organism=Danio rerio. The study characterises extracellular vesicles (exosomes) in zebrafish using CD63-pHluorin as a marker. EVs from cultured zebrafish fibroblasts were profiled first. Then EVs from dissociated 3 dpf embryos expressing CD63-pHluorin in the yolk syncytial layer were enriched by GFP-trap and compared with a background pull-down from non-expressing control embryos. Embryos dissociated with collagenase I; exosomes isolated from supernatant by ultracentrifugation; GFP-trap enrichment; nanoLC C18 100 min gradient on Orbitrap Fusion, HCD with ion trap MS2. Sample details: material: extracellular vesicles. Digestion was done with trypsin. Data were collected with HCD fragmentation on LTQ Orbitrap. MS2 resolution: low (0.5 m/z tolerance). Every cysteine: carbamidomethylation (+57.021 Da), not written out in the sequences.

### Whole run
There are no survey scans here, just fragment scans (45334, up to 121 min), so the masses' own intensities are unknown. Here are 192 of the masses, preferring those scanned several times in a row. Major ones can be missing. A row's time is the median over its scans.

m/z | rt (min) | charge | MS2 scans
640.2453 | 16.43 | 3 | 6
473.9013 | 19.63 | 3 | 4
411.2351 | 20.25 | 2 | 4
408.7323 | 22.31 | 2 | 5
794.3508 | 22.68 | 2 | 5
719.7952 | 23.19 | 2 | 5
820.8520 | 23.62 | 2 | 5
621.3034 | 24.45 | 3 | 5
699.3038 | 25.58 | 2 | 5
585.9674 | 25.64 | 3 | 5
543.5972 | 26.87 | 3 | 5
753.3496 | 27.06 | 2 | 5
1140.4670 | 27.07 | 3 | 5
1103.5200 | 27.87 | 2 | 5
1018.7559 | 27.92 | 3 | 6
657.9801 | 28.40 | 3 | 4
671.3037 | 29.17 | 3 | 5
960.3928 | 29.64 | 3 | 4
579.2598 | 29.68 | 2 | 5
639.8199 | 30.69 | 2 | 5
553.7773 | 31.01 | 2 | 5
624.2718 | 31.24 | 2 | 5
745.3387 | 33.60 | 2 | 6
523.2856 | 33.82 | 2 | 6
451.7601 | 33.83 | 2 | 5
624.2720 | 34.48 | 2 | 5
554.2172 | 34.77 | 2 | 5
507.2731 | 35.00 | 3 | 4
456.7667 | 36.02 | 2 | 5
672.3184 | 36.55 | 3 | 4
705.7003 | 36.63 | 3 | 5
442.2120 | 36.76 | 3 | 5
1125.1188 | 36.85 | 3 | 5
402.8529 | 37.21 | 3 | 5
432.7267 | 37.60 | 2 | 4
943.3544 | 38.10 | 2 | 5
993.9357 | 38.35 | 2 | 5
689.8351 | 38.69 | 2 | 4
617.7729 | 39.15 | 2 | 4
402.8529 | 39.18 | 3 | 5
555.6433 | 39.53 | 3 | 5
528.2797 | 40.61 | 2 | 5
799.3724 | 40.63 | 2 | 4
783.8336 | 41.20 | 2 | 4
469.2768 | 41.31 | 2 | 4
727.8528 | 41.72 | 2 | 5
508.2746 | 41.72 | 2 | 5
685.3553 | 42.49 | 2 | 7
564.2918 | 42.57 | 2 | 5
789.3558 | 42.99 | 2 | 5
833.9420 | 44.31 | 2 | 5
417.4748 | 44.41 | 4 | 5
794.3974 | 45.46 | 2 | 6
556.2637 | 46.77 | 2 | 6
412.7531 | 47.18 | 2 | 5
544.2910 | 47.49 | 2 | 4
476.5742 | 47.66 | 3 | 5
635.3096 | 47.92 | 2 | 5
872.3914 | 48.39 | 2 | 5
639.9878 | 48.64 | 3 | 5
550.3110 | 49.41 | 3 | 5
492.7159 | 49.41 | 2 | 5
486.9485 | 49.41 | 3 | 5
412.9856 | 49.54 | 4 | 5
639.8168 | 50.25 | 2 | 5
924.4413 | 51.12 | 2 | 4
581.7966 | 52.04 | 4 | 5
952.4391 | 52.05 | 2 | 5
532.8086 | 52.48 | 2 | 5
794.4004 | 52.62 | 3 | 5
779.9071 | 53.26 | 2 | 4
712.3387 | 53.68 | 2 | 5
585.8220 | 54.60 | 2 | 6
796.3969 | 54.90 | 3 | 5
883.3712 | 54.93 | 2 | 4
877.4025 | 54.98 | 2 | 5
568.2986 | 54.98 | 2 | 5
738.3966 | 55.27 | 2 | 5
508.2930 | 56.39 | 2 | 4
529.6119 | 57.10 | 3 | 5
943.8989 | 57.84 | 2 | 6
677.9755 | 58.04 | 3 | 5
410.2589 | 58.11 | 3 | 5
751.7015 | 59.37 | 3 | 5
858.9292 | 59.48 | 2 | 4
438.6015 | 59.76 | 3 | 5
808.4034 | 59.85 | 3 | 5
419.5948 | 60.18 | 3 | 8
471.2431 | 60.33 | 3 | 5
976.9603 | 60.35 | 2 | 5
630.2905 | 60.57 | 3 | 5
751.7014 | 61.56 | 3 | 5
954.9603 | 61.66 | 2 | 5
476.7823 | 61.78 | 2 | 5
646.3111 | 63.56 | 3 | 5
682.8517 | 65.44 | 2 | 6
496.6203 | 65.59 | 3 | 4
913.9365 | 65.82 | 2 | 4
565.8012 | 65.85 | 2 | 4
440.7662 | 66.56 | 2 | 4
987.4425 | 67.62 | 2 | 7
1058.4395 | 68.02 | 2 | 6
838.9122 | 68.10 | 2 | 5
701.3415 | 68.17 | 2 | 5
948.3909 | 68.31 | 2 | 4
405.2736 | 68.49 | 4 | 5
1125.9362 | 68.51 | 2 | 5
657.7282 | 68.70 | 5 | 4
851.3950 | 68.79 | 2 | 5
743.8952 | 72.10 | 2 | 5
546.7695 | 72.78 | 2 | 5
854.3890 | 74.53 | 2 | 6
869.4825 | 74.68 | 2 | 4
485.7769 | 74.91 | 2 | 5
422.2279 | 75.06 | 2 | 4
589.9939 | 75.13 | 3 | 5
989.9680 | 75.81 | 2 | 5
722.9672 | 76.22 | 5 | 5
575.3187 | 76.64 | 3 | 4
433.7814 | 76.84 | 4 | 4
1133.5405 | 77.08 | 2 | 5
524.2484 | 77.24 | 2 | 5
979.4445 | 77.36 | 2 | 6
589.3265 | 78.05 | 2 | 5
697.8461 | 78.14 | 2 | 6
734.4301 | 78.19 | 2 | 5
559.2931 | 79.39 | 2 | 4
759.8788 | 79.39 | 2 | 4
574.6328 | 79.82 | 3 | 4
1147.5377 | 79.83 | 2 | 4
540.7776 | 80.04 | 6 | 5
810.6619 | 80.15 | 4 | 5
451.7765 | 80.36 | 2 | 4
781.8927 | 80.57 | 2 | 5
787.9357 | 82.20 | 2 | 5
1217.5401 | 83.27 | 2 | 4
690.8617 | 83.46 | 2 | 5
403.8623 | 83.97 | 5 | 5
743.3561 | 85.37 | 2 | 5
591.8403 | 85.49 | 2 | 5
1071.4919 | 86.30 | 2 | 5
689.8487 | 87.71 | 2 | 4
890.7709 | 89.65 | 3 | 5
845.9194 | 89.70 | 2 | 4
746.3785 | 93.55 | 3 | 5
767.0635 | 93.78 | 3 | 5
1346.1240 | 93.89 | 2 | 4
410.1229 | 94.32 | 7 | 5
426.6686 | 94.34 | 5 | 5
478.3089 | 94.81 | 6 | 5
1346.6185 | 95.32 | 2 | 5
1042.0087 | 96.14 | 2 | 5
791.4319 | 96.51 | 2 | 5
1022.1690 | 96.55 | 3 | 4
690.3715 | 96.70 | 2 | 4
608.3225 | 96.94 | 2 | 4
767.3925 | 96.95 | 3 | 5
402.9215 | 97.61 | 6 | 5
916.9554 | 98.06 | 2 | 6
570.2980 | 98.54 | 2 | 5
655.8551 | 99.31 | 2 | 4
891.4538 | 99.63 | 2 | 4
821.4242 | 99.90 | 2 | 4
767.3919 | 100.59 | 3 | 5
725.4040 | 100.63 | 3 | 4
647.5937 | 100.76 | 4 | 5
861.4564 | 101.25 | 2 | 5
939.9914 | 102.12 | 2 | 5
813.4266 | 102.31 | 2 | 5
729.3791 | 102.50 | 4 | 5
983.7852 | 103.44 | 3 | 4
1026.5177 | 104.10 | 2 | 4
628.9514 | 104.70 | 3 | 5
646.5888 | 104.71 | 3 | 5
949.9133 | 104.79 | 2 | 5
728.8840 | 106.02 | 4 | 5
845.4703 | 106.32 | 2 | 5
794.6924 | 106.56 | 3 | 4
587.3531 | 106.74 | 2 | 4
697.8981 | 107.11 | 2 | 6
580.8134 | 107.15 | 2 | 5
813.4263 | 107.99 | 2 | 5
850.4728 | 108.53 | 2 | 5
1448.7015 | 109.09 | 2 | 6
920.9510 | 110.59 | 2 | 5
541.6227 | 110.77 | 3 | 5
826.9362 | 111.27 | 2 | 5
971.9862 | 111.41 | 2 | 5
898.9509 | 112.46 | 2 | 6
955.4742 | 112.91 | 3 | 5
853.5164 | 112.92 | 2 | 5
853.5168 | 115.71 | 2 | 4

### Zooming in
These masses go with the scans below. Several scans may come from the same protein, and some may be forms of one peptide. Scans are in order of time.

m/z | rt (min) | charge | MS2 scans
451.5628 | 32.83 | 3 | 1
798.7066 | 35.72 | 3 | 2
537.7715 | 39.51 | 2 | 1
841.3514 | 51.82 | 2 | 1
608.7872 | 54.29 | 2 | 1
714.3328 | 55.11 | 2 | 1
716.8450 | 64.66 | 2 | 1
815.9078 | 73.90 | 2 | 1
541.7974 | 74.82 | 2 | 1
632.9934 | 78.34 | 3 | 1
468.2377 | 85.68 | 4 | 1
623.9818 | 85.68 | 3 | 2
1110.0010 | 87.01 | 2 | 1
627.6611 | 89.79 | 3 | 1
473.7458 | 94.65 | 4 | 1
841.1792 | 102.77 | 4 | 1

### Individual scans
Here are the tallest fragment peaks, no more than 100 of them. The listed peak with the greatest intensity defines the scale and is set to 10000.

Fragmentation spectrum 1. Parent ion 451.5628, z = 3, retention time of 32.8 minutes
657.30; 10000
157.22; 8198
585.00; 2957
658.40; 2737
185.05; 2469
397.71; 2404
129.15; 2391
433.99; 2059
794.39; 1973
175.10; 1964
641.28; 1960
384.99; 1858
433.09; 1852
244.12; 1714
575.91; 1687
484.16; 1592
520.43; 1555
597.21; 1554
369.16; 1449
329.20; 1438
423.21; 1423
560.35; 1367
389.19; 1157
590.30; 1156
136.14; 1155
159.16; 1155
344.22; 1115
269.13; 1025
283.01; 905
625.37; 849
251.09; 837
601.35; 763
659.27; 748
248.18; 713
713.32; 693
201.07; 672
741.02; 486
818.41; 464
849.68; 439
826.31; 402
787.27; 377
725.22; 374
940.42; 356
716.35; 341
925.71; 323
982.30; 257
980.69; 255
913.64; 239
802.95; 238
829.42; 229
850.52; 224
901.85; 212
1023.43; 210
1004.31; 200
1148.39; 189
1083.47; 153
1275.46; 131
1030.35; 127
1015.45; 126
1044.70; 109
Candidate: ALENMHPSAVQR (99%)
From: Myb-binding protein 1A-like protein (mybbp1a, Q6DRL5)
Annotated peaks:
657.30	y6
157.22	a2 or y1-H2O
585.00	y10^2
658.40	y6+i
185.05	b2
794.39	y7
175.10	y1
641.28	y11^2
575.91	y10-H2O^2
520.43	y9^2
329.20	y6^2
560.35	y5

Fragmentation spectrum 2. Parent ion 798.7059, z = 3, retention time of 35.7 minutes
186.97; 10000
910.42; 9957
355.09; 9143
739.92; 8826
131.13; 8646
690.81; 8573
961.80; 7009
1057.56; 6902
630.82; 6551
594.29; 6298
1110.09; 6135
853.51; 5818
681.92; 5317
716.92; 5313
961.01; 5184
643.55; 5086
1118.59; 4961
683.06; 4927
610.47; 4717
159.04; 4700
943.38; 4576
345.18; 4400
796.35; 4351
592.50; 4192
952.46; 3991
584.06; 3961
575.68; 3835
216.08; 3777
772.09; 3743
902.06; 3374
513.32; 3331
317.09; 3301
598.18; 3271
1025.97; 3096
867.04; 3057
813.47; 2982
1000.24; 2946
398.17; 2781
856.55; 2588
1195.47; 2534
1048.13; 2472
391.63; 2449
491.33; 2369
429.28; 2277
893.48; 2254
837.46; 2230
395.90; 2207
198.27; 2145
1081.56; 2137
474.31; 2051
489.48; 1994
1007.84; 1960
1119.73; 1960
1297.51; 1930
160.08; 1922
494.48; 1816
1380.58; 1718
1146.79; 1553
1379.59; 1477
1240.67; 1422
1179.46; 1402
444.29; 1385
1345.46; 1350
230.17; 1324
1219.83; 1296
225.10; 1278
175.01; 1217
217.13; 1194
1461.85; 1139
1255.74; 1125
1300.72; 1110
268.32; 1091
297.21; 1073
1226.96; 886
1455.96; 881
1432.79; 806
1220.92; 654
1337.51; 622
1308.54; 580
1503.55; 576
Candidate: SAGEETNNLVANHNSPNGVNAER (99%)
From: Zinc transporter 1a isoform X1 (slc30a1a, A0A8M2B789)
Annotated peaks:
910.42	y17^2
739.92	y14^2
131.13	a2
690.81	y13^2
1057.56	y10
853.51	y16^2
961.01	y18^2
1118.59	y21^2
159.04	b2
943.38	y9
345.18	b4
796.35	y15^2
216.08	b3
598.18	y11^2
1025.97	y19^2
856.55	y8
474.31	b5
489.48	y4
1379.59	y13
175.01	y1
1337.51	b13
1308.54	y12

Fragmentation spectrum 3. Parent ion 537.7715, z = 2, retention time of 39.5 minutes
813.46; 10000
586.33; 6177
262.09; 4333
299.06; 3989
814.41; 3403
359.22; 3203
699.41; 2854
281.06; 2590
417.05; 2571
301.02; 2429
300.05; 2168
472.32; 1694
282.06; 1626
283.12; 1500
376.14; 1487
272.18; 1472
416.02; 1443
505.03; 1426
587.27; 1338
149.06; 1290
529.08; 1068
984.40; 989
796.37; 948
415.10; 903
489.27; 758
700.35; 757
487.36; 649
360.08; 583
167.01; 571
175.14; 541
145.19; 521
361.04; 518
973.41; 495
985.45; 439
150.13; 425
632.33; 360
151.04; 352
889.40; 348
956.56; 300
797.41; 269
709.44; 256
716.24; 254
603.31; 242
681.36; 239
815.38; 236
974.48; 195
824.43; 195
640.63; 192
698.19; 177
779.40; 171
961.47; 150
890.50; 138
Candidate: TCNINLSPR (99%)
From: Uncharacterized protein LOC100126117 precursor (si:ch73-189n23.1, A0A8M1NG71)
Annotated peaks:
813.46	y7
586.33	y5
262.09	b2
814.41	y7+i
359.22	y3
699.41	y6
472.32	y4
376.14	b3
272.18	y2
587.27	y5+i
529.08	precursor-H2O^2
796.37	y7-NH3
489.27	b4
700.35	y6+i
487.36	y8^2
360.08	y3+i
175.14	y1
973.41	y8
956.56	y8-NH3
797.41	y7-NH3+i
716.24	b6
603.31	b5
681.36	y6-H2O
974.48	y8+i

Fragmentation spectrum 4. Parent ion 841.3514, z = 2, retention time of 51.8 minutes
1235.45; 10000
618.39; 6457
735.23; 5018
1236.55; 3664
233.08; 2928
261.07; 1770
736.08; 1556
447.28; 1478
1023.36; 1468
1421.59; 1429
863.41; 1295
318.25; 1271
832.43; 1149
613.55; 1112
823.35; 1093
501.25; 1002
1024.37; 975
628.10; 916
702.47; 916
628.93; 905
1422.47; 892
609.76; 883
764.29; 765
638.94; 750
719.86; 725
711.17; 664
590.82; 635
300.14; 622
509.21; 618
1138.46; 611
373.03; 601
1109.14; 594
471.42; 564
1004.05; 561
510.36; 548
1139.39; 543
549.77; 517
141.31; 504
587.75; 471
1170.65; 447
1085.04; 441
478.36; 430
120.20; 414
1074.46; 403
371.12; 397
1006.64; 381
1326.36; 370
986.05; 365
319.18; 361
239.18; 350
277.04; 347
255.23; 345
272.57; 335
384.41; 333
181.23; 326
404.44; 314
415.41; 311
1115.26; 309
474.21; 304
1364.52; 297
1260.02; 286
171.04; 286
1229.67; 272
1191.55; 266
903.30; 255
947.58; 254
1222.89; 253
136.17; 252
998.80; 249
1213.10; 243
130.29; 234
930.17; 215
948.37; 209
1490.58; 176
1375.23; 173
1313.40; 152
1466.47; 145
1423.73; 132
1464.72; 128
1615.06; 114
Candidate: FLGEPDCGAPCESSR (99%)
From: Frizzled homolog 2 (fzd2, Q90YL7)
Annotated peaks:
1235.45	y11
618.39	y11^2
735.23	y6
1236.55	y11+i
233.08	a2
261.07	b2
736.08	y6+i
447.28	b4
1023.36	y9
1421.59	y13
863.41	y8
318.25	b3
832.43	precursor-H2O^2
1024.37	y9+i
702.47	y13-H2O^2
1422.47	y13+i
300.14	b3-H2O
1138.46	y10
1139.39	y10+i
478.36	y4
1364.52	y12

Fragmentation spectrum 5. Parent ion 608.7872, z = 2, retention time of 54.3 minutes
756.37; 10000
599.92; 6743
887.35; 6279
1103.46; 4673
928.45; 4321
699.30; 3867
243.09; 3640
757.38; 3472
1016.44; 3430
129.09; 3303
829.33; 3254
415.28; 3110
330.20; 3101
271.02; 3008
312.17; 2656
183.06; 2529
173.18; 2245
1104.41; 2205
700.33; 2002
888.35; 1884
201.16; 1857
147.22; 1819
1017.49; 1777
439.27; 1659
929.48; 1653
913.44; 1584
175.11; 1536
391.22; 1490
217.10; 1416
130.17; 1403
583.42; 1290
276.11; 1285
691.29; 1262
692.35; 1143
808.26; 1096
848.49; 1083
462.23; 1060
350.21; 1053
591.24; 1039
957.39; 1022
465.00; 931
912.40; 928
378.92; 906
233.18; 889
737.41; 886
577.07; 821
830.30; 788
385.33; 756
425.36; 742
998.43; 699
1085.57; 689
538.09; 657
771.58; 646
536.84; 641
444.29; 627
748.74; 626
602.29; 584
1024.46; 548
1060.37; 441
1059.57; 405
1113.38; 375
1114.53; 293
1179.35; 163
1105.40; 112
Candidate: LSEMGPYTYR (99%)
From: Lysosome membrane protein 2 isoform X1 (scarb2b, A0A2R8Q7M1)
Annotated peaks:
756.37	y6
599.92	precursor-H2O^2
887.35	y7
1103.46	y9
699.30	y5
757.38	y6+i
1016.44	y8
330.20	b3
312.17	b3-H2O
183.06	b2-H2O
173.18	a2
1104.41	y9+i
700.33	y5+i
888.35	y7+i
201.16	b2
1017.49	y8+i
439.27	y3
175.11	y1
350.21	y5^2
378.92	y6^2
998.43	y8-H2O
1085.57	y9-H2O
444.29	y7^2
602.29	y4
1024.46	b9-H2O

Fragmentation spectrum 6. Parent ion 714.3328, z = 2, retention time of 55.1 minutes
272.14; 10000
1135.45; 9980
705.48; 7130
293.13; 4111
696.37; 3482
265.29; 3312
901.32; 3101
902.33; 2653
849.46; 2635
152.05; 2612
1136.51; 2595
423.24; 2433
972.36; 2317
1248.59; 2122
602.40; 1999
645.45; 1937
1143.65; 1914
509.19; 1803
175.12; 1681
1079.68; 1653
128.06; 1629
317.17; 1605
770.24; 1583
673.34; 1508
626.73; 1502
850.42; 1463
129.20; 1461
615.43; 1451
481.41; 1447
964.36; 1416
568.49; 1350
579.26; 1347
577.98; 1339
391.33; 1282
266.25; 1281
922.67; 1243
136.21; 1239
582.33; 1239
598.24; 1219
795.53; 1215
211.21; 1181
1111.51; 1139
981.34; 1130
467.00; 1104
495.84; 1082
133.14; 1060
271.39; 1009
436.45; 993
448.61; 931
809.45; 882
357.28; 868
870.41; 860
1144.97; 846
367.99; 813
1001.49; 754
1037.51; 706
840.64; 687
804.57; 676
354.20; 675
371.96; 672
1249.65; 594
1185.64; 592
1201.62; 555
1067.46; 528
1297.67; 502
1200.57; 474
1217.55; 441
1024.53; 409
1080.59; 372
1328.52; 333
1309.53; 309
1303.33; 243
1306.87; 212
Candidate: unknown

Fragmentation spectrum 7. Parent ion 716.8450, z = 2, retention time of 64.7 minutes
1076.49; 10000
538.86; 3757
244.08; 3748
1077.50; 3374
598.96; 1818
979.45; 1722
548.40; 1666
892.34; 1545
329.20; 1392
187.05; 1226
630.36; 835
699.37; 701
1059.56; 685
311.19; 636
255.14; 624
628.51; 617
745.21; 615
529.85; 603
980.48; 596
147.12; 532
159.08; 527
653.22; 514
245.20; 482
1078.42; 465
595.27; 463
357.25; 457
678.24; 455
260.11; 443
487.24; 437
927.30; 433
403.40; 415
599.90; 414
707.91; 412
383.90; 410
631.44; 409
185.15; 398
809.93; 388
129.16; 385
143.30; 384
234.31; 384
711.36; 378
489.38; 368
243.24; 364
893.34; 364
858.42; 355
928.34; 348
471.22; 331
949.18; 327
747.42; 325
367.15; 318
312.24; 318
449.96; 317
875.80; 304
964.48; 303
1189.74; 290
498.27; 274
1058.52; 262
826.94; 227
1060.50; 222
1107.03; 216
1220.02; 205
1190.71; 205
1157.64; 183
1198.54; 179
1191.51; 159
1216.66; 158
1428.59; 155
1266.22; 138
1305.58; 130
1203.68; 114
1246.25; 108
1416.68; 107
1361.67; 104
Candidate: GEGLPSFDNNNIR (99%)
From: DnaJ homolog subfamily B member 11 (dnajb11, Q6NYZ0)
Annotated peaks:
1076.49	y9
538.86	y9^2
244.08	b3
1077.50	y9+i
979.45	y8
892.34	y7
329.20	a4
187.05	b2
630.36	y5
1059.56	y9-NH3
980.48	y8+i
159.08	a2
595.27	y10^2
357.25	b4
707.91	precursor-H2O^2
631.44	y5+i
893.34	y7+i
498.27	y4-H2O
1058.52	y9-H2O
1060.50	y9-NH3+i

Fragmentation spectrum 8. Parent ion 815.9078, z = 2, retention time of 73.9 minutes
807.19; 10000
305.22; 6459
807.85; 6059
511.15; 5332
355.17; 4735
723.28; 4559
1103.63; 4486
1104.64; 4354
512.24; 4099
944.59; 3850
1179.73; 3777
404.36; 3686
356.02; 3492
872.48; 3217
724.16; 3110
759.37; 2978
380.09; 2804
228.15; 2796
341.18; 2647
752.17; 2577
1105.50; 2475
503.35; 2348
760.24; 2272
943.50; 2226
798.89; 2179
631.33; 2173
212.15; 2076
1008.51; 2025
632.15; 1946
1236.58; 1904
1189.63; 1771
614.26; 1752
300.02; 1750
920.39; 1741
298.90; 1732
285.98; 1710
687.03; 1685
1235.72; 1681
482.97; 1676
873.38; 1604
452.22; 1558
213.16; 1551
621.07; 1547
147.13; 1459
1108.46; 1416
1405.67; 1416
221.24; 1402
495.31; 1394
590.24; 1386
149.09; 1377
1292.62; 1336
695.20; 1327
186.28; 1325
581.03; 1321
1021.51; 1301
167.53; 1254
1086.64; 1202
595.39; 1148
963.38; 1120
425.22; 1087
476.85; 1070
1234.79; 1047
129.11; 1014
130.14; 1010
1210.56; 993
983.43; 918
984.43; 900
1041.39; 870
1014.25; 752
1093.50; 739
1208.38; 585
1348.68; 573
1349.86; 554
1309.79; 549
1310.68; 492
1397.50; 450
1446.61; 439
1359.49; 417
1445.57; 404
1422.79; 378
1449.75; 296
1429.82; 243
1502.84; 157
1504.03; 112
Candidate: QGPNMCALQQVVGTK (99%)
From: Periostin (postnb, A0A0R4IS83)
Annotated peaks:
807.19	precursor-H2O^2
305.22	y3
807.85	precursor-NH3^2
511.15	b5-NH3
723.28	y13^2
1103.63	y10
404.36	y4
872.48	y8
759.37	b7 or y7
380.09	b4-NH3
752.17	y14^2
503.35	y5
943.50	y9
631.33	y6
873.38	y8+i
147.13	y1
186.28	b2
1086.64	y10-NH3
1234.79	y11
129.11	y1-H2O
1210.56	b11-NH3
983.43	b9-NH3
1348.68	y12
1349.86	y12+i
1309.79	b12-NH3
1310.68	b12-NH3+i
1446.61	y13+i
1445.57	y13
1502.84	y14
1504.03	y14+i

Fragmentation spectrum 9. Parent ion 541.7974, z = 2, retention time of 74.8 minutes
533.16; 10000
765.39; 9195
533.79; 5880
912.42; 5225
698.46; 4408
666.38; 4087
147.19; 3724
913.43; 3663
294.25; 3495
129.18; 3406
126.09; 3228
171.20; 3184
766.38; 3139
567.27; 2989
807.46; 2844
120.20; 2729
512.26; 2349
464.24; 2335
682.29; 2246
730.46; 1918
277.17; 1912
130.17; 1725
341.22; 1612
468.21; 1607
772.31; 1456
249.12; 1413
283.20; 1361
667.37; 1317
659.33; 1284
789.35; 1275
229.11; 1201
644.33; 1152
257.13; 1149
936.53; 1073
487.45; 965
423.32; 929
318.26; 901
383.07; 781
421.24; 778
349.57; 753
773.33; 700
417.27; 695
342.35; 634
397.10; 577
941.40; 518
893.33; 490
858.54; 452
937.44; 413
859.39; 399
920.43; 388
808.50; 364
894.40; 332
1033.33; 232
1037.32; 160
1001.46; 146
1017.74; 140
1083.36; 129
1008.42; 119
Candidate: [+42.0106]-KFVSDGIFK (85%)
From: DNA-(apurinic or apyrimidinic site) lyase (rps3, Q7ZVD9)
Annotated peaks:
533.16	precursor-H2O^2
765.39	y7
912.42	y8
666.38	y6
147.19	y1
913.43	y8+i
294.25	y2
129.18	y1-H2O
171.20	b1
766.38	y7+i
120.20	F immonium
464.24	y4
277.17	y2-NH3
772.31	b7-NH3
667.37	y6+i
659.33	b6-NH3
789.35	b7
936.53	b8
318.26	b2
773.33	b7-NH3+i
417.27	b3
937.44	b8+i

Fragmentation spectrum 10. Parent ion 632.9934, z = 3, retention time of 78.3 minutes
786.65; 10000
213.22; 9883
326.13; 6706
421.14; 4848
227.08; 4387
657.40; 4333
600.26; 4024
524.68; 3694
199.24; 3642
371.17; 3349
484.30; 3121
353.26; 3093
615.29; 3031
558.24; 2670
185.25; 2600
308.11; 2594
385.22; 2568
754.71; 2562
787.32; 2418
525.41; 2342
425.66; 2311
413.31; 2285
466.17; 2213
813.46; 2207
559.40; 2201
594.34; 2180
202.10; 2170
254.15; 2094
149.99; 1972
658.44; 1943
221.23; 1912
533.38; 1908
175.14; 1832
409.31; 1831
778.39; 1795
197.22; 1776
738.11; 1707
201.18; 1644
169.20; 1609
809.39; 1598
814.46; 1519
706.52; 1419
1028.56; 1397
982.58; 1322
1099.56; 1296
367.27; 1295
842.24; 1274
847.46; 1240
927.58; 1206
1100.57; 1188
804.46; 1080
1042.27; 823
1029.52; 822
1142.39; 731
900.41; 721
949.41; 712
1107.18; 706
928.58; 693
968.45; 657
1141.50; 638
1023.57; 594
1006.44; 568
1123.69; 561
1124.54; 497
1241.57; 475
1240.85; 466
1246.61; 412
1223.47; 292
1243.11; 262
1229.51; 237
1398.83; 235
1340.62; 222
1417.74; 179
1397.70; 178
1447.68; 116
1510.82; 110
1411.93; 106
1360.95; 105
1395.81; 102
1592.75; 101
Candidate: VPEPDIM[+15.9949]ATNGVVHFVR (99%)
From: Periostin (postnb, A0A0R4IS83)
Annotated peaks:
786.65	y14^2
326.13	b3
421.14	y3
657.40	y5
600.26	y16^3
524.68	y14^3
558.24	y4
308.11	b3-H2O
813.46	y7
658.44	y5+i
175.14	y1
197.22	b2
738.11	y13^2
169.20	a2
1028.56	y9
1099.56	y10
367.27	y10^3
927.58	y8
1029.52	y9+i
928.58	y8+i
1141.50	b11
1246.61	y11
1223.47	b12-NH3
1229.51	y11-NH3

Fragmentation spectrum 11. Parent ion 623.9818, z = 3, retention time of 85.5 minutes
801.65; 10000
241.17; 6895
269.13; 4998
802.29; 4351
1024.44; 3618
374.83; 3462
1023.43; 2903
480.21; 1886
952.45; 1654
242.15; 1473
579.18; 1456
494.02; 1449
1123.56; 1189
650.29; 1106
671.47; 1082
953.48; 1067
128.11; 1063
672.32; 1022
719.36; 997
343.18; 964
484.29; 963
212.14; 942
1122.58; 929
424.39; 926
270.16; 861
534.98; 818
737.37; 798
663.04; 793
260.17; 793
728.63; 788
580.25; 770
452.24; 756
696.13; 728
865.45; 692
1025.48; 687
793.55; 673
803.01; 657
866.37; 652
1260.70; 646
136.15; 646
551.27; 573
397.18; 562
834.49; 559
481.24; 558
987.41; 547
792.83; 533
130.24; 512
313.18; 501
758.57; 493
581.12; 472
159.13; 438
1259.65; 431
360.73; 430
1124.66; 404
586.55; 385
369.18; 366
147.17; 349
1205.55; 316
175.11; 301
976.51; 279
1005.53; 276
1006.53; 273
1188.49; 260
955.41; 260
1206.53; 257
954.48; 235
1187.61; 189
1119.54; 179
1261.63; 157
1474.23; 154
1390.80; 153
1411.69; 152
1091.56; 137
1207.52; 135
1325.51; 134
Candidate: HQTGLTGPCGLTSYHLK (40%)
From: Inositol 1,4,5-trisphosphate receptor-interacting protein isoform X1 (LOC794408, A0AC58JW50), if the peptide is right
Annotated peaks:
269.13	b5^2
374.83	y6^2
952.45	b9
953.48	b9+i
1122.58	b11
424.39	b4
737.37	b14^2
260.17	y2
803.01	y15^2
136.15	Y immonium
147.17	y1
1205.55	b12-H2O
1206.53	b12-H2O+i

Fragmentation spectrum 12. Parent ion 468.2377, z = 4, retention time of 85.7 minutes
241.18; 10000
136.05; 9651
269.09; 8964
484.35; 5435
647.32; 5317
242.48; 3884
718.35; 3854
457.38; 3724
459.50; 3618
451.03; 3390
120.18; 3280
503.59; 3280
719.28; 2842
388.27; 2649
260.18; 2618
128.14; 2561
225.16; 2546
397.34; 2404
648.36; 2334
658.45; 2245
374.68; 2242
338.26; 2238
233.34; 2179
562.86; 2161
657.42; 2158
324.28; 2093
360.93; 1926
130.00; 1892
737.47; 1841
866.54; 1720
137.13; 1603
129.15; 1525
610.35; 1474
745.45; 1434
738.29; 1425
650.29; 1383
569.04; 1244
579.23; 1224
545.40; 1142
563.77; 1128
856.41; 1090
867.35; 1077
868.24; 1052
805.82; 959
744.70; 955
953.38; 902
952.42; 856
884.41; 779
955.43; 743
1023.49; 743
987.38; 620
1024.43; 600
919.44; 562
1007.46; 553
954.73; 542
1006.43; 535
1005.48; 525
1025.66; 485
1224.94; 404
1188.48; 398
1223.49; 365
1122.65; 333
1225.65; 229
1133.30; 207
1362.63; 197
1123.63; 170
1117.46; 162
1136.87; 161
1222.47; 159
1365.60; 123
Candidate: HQTGLTGPCGLTSYHLK (90%)
From: Inositol 1,4,5-trisphosphate receptor-interacting protein isoform X1 (LOC794408, A0AC58JW50)
Annotated peaks:
136.05	Y immonium
269.09	b5^2
647.32	y5
459.50	y8^2
260.18	y2
397.34	y3
648.36	y5+i
658.45	y12-H2O^2
374.68	y6^2
324.28	y5^2
130.00	y1-NH3
737.47	b14^2
610.35	a6
579.23	y10-H2O^2
805.82	b15^2
952.42	b9
1223.49	b12
1122.65	b11
1123.63	b11+i

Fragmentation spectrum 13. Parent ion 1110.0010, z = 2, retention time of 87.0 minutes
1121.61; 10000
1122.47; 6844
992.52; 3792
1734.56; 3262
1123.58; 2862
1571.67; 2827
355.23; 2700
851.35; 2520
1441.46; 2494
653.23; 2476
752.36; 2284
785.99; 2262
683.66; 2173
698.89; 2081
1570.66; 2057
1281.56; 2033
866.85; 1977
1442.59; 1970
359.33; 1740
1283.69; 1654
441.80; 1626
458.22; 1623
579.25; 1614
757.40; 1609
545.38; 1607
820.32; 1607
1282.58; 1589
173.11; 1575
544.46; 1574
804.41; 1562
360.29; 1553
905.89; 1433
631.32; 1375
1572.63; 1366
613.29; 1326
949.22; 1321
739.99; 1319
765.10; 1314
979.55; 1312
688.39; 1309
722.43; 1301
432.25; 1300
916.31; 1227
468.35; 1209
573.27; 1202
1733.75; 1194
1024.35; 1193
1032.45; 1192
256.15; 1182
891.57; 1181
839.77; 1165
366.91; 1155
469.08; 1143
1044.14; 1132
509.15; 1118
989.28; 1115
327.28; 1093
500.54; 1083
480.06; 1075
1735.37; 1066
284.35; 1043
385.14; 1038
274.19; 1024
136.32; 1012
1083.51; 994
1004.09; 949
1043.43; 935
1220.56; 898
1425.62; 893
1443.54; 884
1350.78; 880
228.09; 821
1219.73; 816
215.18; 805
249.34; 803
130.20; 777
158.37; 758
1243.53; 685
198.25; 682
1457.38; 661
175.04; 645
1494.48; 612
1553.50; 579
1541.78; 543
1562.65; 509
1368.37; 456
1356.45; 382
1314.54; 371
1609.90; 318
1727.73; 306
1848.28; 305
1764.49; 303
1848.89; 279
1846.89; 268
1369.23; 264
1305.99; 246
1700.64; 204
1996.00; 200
Candidate: TATVLYECCPGYMELAGQR (99%)
From: Periostin (postnb, A0A0R4IS83)
Annotated peaks:
1121.61	y10
1122.47	y10+i
355.23	b4-H2O
1441.46	y12
785.99	y13^2
1570.66	y13
1281.56	y11
1442.59	y12+i
458.22	a5
1282.58	y11+i
173.11	b2
544.46	y5
804.41	y7
631.32	b6-H2O
468.35	b5-H2O
1733.75	y14
1024.35	y9
256.15	b3-H2O
274.19	b3
136.32	Y immonium
175.04	y1
1553.50	y13-NH3
1846.89	y15

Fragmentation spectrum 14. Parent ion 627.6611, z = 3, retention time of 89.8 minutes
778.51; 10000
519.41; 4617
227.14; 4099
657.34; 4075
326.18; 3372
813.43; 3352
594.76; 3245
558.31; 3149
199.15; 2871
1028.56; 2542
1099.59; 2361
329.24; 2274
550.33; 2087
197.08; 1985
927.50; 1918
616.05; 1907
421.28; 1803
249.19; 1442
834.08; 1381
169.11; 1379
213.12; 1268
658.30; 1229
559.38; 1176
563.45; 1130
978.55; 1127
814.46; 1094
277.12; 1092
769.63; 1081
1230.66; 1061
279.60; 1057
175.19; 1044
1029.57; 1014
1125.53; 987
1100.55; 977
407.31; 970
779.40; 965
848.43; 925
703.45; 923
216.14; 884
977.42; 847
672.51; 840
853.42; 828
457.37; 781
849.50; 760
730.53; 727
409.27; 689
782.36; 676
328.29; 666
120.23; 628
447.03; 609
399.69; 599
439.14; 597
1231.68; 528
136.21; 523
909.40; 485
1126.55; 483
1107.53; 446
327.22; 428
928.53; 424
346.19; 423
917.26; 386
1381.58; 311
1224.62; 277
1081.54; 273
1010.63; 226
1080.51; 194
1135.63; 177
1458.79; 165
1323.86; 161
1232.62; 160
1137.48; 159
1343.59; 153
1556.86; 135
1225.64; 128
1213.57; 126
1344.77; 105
Against scan 10, the neutral mass is about 16.00 Da lighter. Recurring here: that scan's y1, y3, y4, y5, y7, y8, y9 and y10. Moved by the same mass, divided by the ion's charge: scan 10's b11 to 1125.53, y11 to 1230.66, y14^2 to 778.51, y14^3 to 519.41, y16^3 to 594.76.
Candidate: VPEPDIMATNGVVHFVR (99%)
From: Periostin (postnb, A0A0R4IS83)
Annotated peaks:
778.51	y14^2
519.41	y14^3
657.34	y5
326.18	b3
813.43	y7
594.76	y16^3
558.31	y4
1028.56	y9
1099.59	y10
329.24	y5^2
550.33	y10^2
197.08	b2
927.50	y8
616.05	y11^2
421.28	y3
834.08	y15-H2O^2
169.11	a2
658.30	y5+i
559.38	y4+i
563.45	b11^2
814.46	y7+i
769.63	y14-H2O^2
1230.66	y11
279.60	y4^2
175.19	y1
1029.57	y9+i
1125.53	b11
1100.55	y10+i
407.31	y7^2
672.51	y12^2
853.42	b8
782.36	b7
120.23	F immonium
1231.68	y11+i
1126.55	b11+i
1107.53	b11-H2O
928.53	y8+i
1224.62	b12
1081.54	y10-H2O
1010.63	y9-H2O
1458.79	y13
1225.64	b12+i

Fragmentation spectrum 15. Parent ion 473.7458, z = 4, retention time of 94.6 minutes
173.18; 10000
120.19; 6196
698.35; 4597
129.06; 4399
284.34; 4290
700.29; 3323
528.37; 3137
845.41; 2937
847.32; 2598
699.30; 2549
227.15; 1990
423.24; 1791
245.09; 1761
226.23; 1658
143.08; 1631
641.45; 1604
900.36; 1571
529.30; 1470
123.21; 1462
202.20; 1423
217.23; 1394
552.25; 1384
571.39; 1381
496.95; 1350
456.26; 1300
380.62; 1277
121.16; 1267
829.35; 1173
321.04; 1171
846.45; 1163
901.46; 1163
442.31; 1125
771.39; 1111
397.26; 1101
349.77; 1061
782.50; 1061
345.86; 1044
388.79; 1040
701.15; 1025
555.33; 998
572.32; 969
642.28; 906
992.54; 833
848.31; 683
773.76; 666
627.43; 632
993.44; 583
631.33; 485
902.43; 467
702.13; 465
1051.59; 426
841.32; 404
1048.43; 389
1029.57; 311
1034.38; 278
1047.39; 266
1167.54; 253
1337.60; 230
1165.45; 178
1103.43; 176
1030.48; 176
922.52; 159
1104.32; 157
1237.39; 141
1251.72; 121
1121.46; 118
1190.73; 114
Candidate: SIKPETDEFFGLMLHK (99%)
From: Lysosome membrane protein 2 isoform X1 (scarb2b, A0A2R8Q7M1)
Annotated peaks:
173.18	a2
120.19	F immonium
698.35	y6
129.06	y1-H2O
284.34	y2
528.37	y4
845.41	y7
699.30	y6+i
423.24	y7^2
641.45	y5
900.36	b8
529.30	y4+i
552.25	y9-H2O^2
496.95	y8^2
901.46	b8+i
771.39	b7
397.26	y3
349.77	y6^2
782.50	y13^2
555.33	b5
992.54	y8
993.44	y8+i
1029.57	b9-H2O
1047.39	b9
1337.60	y11
1251.72	b11
1121.46	y9

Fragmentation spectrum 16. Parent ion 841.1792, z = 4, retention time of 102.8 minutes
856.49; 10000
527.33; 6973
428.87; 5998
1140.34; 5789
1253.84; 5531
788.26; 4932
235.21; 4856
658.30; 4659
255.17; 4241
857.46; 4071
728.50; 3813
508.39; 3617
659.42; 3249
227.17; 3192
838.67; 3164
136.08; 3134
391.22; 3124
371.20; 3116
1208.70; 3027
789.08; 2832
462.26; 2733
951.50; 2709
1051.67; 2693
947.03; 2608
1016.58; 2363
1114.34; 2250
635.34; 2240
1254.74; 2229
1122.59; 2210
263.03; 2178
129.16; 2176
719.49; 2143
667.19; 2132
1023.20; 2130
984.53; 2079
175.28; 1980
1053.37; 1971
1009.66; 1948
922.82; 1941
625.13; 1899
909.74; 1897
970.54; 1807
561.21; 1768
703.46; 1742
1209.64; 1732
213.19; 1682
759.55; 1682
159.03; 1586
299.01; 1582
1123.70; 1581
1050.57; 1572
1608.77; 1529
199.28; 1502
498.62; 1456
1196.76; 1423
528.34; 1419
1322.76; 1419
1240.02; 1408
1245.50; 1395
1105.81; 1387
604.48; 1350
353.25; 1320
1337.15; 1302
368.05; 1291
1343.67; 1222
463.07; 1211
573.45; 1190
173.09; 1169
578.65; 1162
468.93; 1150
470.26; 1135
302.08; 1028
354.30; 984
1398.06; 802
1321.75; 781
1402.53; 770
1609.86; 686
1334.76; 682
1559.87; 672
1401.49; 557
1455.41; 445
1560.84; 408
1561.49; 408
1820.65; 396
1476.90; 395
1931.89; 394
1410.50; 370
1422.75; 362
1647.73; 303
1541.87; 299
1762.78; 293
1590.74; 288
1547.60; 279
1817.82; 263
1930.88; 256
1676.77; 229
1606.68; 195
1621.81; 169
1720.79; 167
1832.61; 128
Candidate: YVQAVEGLSPVHEQHQTFLDLNPTMGVPVR (99%)
From: Lysosome membrane protein 2 isoform X1 (scarb2b, A0A2R8Q7M1)
Annotated peaks:
856.49	y8
527.33	y5
428.87	y8^2
1140.34	b20^2
1253.84	b22^2
235.21	a2
658.30	y6
857.46	y8+i
136.08	Y immonium
391.22	b3
371.20	y3
462.26	b4
1016.58	a10
635.34	b17^3
263.03	b2
970.54	y9
561.21	b5
759.55	y7
1196.76	b21^2
528.34	y5+i
353.25	y3-H2O
1337.15	y24^2
1343.67	b24-H2O^2
470.26	y4
1559.87	y14
1401.49	y25^2
1560.84	y14+i
1590.74	y29-H2O^2

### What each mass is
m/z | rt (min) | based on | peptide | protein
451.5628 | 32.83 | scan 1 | ALENMHPSAVQR | mybbp1a
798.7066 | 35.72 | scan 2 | SAGEETNNLVANHNSPNGVNAER | slc30a1a
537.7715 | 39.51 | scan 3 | TCNINLSPR | si:ch73-189n23.1
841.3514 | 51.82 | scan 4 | FLGEPDCGAPCESSR | fzd2
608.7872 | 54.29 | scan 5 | LSEMGPYTYR | scarb2b
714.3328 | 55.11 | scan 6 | no label | -
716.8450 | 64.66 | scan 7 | GEGLPSFDNNNIR | dnajb11
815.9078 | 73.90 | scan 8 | QGPNMCALQQVVGTK | postnb
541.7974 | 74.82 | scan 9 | [+42.0106]-KFVSDGIFK | rps3
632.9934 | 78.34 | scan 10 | VPEPDIM[+15.9949]ATNGVVHFVR | postnb
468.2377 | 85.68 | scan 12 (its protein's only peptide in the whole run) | HQTGLTGPCGLTSYHLK | Inositol 1,4,5-trisphosphate receptor-interacting protein isoform X1 (A0AC58JW50) (rests on one peptide)
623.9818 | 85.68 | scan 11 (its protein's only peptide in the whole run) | HQTGLTGPCGLTSYHLK (only a guess) | Inositol 1,4,5-trisphosphate receptor-interacting protein isoform X1 (A0AC58JW50), if the peptide is right (rests on one peptide)
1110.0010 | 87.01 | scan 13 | TATVLYECCPGYMELAGQR | postnb
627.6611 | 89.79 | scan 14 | VPEPDIMATNGVVHFVR | postnb
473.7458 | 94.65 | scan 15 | SIKPETDEFFGLMLHK | scarb2b
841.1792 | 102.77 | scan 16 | YVQAVEGLSPVHEQHQTFLDLNPTMGVPVR | scarb2b

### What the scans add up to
- Scans 5, 15 and 16: 3 peptides of Lysosome membrane protein 2 isoform X1 (scarb2b, A0A2R8Q7M1). These scans cover residues 86-95, 195-210 and 357-386 of its 523 residues.
- Scans 8, 10, 13 and 14: 3 peptides of Periostin (postnb, A0A0R4IS83). These scans cover residues 39-53, 72-90 and 609-625 of its 797 residues.